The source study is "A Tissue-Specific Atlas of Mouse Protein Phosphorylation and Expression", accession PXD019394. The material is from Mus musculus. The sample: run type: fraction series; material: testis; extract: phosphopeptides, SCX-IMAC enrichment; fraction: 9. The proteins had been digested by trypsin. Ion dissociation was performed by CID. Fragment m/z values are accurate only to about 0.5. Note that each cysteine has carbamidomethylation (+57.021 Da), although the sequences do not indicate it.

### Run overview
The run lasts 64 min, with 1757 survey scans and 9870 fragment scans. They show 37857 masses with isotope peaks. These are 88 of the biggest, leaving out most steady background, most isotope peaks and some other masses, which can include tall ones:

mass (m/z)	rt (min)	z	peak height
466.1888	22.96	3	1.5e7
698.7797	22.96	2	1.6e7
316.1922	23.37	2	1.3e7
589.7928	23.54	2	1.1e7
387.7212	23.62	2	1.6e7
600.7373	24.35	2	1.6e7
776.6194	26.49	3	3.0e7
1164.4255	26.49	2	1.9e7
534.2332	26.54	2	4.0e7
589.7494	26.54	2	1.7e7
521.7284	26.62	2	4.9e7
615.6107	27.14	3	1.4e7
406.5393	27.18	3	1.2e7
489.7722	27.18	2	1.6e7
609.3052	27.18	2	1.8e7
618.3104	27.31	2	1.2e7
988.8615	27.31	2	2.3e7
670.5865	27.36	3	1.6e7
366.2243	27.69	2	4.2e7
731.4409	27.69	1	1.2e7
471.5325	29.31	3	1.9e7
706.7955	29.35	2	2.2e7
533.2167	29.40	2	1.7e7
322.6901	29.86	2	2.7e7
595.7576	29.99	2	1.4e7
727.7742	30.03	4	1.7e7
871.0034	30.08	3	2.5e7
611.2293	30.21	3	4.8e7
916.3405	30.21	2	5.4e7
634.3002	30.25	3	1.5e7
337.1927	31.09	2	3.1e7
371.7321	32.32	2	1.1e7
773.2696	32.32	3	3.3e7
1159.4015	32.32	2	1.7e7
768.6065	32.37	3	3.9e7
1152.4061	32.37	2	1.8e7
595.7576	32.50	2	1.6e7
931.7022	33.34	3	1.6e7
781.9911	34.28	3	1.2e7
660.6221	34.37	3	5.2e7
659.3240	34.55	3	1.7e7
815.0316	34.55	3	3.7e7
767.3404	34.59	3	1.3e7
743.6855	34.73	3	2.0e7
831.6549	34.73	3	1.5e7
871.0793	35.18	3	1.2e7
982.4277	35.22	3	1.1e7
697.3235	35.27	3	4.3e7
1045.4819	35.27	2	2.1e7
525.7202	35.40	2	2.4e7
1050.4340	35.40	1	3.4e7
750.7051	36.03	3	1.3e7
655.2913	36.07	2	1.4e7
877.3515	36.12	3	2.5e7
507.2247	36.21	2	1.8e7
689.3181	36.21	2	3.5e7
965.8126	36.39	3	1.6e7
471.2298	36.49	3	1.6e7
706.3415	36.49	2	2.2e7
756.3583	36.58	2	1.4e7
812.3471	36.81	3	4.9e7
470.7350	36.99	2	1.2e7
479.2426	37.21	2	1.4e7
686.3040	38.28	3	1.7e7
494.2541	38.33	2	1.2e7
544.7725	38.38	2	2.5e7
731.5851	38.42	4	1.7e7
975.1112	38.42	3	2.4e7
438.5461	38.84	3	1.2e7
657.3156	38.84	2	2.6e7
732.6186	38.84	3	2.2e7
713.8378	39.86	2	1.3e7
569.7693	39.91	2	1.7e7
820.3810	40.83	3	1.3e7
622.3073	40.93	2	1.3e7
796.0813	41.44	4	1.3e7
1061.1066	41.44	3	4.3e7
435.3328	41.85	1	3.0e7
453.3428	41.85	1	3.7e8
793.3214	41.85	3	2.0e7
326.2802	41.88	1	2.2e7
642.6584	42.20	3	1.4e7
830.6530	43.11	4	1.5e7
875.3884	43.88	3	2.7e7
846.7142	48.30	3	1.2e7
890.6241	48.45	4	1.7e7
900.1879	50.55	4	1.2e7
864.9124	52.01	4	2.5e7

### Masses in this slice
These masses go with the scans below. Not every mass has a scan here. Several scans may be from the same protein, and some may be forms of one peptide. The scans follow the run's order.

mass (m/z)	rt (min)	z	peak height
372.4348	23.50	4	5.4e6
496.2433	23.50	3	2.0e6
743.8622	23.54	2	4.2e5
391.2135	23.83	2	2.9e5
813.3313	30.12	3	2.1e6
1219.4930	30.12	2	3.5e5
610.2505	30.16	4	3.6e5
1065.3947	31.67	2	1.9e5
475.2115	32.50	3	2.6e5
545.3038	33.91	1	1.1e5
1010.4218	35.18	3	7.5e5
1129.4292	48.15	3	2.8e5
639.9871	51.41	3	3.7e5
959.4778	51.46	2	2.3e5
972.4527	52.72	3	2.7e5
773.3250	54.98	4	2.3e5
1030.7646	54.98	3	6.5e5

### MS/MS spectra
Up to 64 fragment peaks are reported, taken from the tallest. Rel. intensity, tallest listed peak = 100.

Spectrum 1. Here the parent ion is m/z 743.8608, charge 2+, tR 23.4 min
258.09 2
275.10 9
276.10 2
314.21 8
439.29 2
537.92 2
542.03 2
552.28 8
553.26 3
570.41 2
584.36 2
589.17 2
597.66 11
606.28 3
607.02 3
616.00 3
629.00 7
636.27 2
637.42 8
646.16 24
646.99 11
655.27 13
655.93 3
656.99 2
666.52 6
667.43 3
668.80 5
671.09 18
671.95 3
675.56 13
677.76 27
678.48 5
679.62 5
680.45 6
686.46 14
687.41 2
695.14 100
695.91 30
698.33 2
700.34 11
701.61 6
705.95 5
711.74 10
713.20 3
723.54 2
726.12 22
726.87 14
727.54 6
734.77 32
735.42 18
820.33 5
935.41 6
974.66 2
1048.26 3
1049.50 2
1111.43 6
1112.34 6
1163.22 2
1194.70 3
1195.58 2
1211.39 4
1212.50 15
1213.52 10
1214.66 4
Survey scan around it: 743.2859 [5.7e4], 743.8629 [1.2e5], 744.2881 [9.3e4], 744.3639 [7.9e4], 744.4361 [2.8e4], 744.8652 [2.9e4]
Call: HHTHAHVDIYEK - confident, 99%
Peak identities:
734.77	precursor-H2O++
671.09	b11++
1212.50	y10
675.56	y11++
1213.52	y10 13C
275.10	b2
552.28	y4
935.41	b8
1111.43	y9
820.33	b7
1211.39	b10
607.02	y10++
553.26	y4 13C
584.36	b5
439.29	y3

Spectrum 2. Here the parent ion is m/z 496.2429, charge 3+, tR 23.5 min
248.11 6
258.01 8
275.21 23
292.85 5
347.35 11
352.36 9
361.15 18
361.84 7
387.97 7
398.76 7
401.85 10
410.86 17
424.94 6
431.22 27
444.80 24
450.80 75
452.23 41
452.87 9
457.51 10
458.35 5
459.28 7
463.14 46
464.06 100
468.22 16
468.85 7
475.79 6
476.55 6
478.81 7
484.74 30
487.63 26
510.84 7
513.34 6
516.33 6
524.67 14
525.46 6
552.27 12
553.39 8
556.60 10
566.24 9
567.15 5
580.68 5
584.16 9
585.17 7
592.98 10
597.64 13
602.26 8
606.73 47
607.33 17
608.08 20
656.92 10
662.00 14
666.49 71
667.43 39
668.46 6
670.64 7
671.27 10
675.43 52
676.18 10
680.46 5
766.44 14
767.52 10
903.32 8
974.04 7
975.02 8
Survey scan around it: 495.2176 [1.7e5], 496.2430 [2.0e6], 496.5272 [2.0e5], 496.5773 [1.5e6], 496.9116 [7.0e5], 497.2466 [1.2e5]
The same neutral mass as scan 1, at another charge and at about the same time. Shared peaks include scan 1's b2, b5, b11++, y4 and y11++.
Call: HHTHAHVDIYEK - confident, 99%
Peak identities:
450.80	y11+++
666.49	y11-H2O++
675.43	y11++
606.73	y10++ or b10++
452.23	y7++
275.21	b2
361.15	b6++
410.86	b7++
468.22	b8++
766.44	y6
662.00	b11-H2O++
524.67	b9++
552.27	y4
401.85	b7-H2O++
671.27	b11++
556.60	y9++
566.24	b5-H2O
352.36	b6-H2O++
584.16	b5
903.32	y7
459.28	b8-H2O++
478.81	y8-H2O++
513.34	b4
292.85	b5++

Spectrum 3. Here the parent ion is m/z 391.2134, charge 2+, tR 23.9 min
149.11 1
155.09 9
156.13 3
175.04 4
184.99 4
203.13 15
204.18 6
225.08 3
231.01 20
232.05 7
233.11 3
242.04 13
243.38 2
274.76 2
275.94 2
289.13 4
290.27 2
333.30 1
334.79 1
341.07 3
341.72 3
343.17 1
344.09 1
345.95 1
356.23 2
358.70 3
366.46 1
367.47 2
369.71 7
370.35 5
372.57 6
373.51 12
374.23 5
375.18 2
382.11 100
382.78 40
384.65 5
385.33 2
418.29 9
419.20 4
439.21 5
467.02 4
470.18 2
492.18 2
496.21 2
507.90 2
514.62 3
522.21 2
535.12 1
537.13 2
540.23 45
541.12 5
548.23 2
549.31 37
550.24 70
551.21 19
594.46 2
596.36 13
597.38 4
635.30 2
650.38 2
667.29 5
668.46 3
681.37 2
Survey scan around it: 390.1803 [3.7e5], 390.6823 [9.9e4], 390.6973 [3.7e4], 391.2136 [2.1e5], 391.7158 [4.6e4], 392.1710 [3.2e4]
Call: IAGS(+79.97)IIK - probable, 95%
Peak identities:
382.11	precursor-H2O++
540.23	y4
242.04	b3
373.51	y3
541.12	y4 13C
184.99	b2

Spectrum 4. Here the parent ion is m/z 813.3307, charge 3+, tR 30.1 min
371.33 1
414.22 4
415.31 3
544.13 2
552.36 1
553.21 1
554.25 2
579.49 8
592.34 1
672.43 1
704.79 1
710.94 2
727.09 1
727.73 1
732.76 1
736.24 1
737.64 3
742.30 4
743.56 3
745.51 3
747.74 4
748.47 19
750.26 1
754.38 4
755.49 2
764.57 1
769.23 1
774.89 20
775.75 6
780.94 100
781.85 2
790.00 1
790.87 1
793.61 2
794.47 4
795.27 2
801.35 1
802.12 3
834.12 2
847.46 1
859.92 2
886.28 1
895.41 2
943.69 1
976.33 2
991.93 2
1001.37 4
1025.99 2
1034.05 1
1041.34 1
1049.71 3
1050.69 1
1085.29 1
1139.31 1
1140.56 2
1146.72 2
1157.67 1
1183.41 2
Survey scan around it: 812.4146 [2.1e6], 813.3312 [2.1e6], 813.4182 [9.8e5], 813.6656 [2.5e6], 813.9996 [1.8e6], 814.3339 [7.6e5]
Call: IPEPDS(+79.97)DEHT(+79.97)PAEDEVKNQK - confident, 99%
Peak identities:
780.94	precursor-H3PO4+++
579.49	y10++
743.56	y18+++
745.51	y6
1049.71	y17++
834.12	b7

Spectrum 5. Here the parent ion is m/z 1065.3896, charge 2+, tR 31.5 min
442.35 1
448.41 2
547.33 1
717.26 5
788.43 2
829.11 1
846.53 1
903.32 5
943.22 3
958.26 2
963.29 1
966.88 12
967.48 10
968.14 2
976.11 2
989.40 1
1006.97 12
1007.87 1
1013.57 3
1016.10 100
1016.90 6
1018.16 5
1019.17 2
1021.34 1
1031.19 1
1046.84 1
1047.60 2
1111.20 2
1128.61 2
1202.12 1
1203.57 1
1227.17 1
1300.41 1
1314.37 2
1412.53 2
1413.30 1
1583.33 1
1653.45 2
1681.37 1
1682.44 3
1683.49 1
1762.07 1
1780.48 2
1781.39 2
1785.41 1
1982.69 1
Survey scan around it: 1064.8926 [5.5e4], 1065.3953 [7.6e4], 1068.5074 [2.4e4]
Call: SRVVCDADDS(+79.97)DS(+79.97)DVVSDK at M+1 - confident, 99%
Peak identities:
1016.10	precursor-H3PO4++
903.32	b8
717.26	b6
1018.16	b9
1682.44	b15-H3PO4
1780.48	b15
1019.17	b9 13C
1412.53	y12
448.41	y4
1314.37	y12-H3PO4
788.43	b7
1781.39	b15 13C
1683.49	b15-H3PO4 13C
1300.41	b11
1982.69	b17

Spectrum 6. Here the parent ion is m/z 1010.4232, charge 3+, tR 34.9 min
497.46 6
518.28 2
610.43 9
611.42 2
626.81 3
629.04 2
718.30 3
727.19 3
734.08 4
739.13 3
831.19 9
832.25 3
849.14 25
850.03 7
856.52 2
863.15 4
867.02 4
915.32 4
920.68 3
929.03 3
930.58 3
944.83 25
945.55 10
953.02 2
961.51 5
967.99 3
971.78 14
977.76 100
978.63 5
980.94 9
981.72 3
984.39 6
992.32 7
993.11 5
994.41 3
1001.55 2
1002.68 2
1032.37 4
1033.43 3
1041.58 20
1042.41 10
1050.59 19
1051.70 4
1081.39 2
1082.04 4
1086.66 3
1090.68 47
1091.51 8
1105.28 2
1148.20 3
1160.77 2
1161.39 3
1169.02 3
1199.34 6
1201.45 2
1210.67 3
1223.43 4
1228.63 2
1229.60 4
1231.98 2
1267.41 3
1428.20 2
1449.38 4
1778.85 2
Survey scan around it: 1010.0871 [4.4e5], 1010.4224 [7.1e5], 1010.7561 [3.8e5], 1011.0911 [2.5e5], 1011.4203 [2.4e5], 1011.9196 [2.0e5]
Call: VSDSESEDPPRPQ(+0.98)AS(+79.97)DSES(+79.97)EELPKPR - unlikely, 30%; alternatively VSDSESEDPPRPQASDS(+79.97)ES(+79.97)EELPKPR at M+1 - unlikely, 25%; alternatively VSDSESEDPPRPQAS(+79.97)DSES(+79.97)EELPKPR at M+1 - unlikely, 15%; alternatively VSDSESEDPPRPQAS(+79.97)DS(+79.97)ESEELPKPR at M+1 - unlikely, 15%
Peak identities under the best match:
977.76	precursor-H3PO4+++
1090.68	y18++
944.83	y16-H3PO4++ or y25-H3PO4+++
849.14	b8
971.78	y25-NH3+++ or y25-H2O+++
610.43	y5
831.19	b8-H2O
850.03	b8 13C
1199.34	b11
734.08	b7
1032.37	b19-H3PO4++
718.30	y12-H3PO4++
1161.39	b21-H3PO4++
1081.39	b19++
611.42	y5 13C
1428.20	b25++

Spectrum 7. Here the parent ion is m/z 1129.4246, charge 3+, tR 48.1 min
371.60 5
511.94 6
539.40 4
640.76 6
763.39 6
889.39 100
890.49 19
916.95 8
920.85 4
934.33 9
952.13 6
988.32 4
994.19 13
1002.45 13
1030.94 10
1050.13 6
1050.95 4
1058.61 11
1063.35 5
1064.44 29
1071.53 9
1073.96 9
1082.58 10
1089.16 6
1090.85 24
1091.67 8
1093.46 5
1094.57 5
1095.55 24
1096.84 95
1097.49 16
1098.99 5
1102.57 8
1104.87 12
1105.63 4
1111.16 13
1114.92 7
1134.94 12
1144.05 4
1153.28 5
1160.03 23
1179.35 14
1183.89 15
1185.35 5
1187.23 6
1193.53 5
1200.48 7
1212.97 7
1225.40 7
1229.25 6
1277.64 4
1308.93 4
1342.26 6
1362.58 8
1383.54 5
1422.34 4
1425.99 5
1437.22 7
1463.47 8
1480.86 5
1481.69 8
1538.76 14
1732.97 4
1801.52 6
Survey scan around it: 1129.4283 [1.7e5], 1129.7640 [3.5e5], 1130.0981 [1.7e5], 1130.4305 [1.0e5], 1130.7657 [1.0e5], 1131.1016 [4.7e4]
Call: YFDT(+79.97)NSEIEEES(+79.97)EEDEDYIPSEDWKK - unlikely, 30%; alternatively YFDT(+79.97)NS(+79.97)EIEEESEEDEDYIPSEDWKK - unlikely, 25%; alternatively YFDTNS(+79.97)EIEEES(+79.97)EEDEDYIPSEDWKK - unlikely, 15%; alternatively YFDTNSEIEEES(+79.97)EEDEDY(+79.97)IPSEDWKK - unlikely, 5%
Peak identities under the best match:
889.39	y7
1096.84	precursor-H3PO4+++
1095.55	y17-H2O++
1160.03	y18-H2O++
890.49	y7 13C
1183.89	b18-H2O++
1179.35	b9
1538.76	y24++
1002.45	y8
1111.16	b17++
1104.87	y17++
1030.94	y16-H2O++
1463.47	b23++
1225.40	y19++
1200.48	b19-H3PO4++
640.76	y10++
1050.13	b8
1480.86	y23++
1144.05	b18-H3PO4++
1050.95	b8 13C

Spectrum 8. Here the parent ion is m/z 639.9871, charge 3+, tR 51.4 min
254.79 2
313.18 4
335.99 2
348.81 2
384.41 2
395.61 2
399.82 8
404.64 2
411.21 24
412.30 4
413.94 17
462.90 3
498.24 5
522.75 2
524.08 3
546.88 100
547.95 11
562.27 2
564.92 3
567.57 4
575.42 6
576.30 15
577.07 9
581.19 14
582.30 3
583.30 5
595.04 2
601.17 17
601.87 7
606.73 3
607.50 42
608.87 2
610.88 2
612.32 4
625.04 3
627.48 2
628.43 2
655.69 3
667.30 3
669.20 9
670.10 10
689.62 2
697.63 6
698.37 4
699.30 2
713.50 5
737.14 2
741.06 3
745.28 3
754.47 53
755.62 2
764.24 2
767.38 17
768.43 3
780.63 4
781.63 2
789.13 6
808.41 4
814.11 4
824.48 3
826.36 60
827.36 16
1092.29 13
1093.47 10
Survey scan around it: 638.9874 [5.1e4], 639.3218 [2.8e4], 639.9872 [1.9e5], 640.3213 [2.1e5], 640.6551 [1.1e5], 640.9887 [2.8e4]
Call: ERIGELGAPEVWGLS(+79.97)PK - confident, 99%
Peak identities:
546.88	y9++
826.36	b8
754.47	b14++
607.50	precursor-H3PO4+++
411.21	y3
413.94	b8++
767.38	y6
827.36	b8 13C
576.30	b11++
581.19	y5
1092.29	y9
1093.47	y9 13C
669.20	b12++ or y6-H3PO4
789.13	b15-H3PO4++
698.37	b6
412.30	y3 13C
313.18	y3-H3PO4
667.30	y12++
524.08	y4
699.30	b6 13C

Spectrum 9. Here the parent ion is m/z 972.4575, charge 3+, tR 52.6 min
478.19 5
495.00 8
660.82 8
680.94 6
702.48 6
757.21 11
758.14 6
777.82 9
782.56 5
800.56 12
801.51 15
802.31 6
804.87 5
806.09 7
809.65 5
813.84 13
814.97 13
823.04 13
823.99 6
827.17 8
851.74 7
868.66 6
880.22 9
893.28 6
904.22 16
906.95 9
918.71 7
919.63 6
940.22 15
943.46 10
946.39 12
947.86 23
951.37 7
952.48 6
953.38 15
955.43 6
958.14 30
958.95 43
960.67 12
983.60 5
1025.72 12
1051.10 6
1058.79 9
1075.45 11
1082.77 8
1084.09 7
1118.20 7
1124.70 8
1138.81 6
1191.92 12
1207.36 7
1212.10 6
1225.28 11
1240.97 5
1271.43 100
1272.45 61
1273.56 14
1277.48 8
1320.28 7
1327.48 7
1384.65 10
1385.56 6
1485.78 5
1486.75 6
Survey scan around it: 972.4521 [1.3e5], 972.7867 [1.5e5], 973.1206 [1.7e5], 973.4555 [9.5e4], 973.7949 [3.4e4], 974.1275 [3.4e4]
Call: (+43.01)-YCAGWADKIHGQTIPSDGDIFTYTR - unlikely, 35%
Peak identities:
1271.43	y11
1272.45	y11 13C
904.22	y16++ or y24+++
823.04	b14++
813.84	b14-H2O++
800.56	y6
1384.65	y12
1058.79	b19++
1082.77	y19++
495.00	b4
1118.20	y20++
1385.56	y12 13C
955.43	y8-NH3
1486.75	y13 13C
1485.78	y13

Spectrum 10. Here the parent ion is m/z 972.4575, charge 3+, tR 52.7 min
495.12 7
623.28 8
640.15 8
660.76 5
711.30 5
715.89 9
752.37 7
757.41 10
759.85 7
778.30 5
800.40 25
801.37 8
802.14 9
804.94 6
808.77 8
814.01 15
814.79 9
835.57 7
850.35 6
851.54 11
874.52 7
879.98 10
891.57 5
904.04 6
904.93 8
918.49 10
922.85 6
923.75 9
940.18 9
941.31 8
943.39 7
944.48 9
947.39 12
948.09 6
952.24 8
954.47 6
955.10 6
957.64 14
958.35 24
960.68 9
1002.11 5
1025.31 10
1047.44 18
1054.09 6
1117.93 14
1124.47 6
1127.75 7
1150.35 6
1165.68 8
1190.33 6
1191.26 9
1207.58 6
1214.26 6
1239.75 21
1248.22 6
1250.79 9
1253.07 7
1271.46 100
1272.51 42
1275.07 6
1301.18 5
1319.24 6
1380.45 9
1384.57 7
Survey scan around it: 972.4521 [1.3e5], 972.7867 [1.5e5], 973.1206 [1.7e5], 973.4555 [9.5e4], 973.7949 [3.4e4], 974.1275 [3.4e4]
Call: (+43.01)-YCAGWADKIHGQTIPSDGDIFTYTR - probable, 85%
Peak identities:
1271.46	y11
1272.51	y11 13C
800.40	y6
1239.75	y22++
814.01	b14-H2O++
1117.93	y20++
1025.31	y18++
757.41	b13-H2O++
715.89	b12++
801.37	y6 13C
623.28	b10++
904.93	y16++
752.37	b6
495.12	b4
1384.57	y12
1275.07	y23++
954.47	y8-H2O

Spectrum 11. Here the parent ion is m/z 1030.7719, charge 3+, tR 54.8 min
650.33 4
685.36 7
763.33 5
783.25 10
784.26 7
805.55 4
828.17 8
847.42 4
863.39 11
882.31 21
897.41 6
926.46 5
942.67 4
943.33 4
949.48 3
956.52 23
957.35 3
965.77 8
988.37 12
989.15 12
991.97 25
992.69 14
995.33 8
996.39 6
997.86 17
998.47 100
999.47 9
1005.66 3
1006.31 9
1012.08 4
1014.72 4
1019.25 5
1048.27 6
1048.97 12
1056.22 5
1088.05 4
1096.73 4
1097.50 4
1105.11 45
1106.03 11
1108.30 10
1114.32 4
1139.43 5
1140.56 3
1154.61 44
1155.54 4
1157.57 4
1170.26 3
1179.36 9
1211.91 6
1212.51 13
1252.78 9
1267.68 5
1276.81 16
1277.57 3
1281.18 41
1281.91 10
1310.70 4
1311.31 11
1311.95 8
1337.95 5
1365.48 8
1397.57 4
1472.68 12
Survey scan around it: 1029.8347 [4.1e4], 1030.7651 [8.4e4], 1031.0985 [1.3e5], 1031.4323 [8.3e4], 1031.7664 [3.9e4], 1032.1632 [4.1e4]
Call: VCGHCQDS(+79.97)PFKEEAWALLVDES(+79.97)PQK - probable, 90%
Peak identities:
998.47	precursor-H3PO4+++
1105.11	b18++
1154.61	b19++
991.97	b16++
956.52	b15++
882.31	y7
1276.81	b21++
1472.68	b24++
863.39	b14++
1311.31	b22-H3PO4++
783.25	y6 or y13++
1108.30	y9
1006.31	b8-H2O
1179.36	y10
995.33	y8
828.17	b13++
1365.48	y11
685.36	y6-H3PO4
1211.91	b20++
897.41	y8-H3PO4
996.39	y8 13C
1048.27	b17++
1056.22	b18-H3PO4++
763.33	b12++
942.67	b16-H3PO4++
1170.26	b10-H3PO4

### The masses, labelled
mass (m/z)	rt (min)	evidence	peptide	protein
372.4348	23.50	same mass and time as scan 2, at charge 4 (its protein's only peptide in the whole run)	HHTHAHVDIYEK	Fdxr (rests on one peptide)
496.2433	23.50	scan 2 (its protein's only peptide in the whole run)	HHTHAHVDIYEK	Fdxr (rests on one peptide)
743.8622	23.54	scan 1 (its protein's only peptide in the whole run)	HHTHAHVDIYEK	Fdxr (rests on one peptide)
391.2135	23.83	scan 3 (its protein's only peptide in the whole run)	IAGS(+79.97)IIK	Fsip2 (rests on one peptide)
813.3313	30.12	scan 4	IPEPDS(+79.97)DEHT(+79.97)PAEDEVKNQK	Nkapl
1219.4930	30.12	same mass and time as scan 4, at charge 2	IPEPDS(+79.97)DEHT(+79.97)PAEDEVKNQK	Nkapl
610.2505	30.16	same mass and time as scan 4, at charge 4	IPEPDS(+79.97)DEHT(+79.97)PAEDEVKNQK	Nkapl
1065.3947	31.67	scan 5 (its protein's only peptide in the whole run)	SRVVCDADDS(+79.97)DS(+79.97)DVVSDK at M+1	Iws1 (rests on one peptide)
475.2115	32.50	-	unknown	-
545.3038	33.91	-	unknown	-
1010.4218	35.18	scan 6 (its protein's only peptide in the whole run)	VSDSESEDPPRPQ(+0.98)AS(+79.97)DSES(+79.97)EELPKPR (modification uncertain)	Iws1 (rests on one peptide)
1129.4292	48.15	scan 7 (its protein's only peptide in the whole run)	YFDT(+79.97)NSEIEEES(+79.97)EEDEDYIPSEDWKK (only a guess)	Mier1, if the peptide is right (rests on one peptide)
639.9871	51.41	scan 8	ERIGELGAPEVWGLS(+79.97)PK	Nkapl (or a close relative)
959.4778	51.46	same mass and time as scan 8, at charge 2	ERIGELGAPEVWGLS(+79.97)PK	Nkapl (or a close relative)
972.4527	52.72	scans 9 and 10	(+43.01)-YCAGWADKIHGQTIPSDGDIFTYTR	Aldh1a1
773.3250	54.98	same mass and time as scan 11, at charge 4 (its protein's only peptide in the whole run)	VCGHCQDS(+79.97)PFKEEAWALLVDES(+79.97)PQK	Uncharacterized protein C3orf62 homolog (Q9D9C7) (rests on one peptide)
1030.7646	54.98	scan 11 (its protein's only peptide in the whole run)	VCGHCQDS(+79.97)PFKEEAWALLVDES(+79.97)PQK	Uncharacterized protein C3orf62 homolog (Q9D9C7) (rests on one peptide)

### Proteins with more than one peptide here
- Scans 4 and 8: 2 peptides of NKAP-like protein (Nkapl, Q5SZT7). These scans cover residues 127-163 of its 395 residues. 1 of the peptides could also come from a close relative.
- Scans 5 and 6: 2 peptides of Protein IWS1 homolog (Iws1, Q8C1D8). These scans cover residues 195-220 and 357-374 of its 766 residues.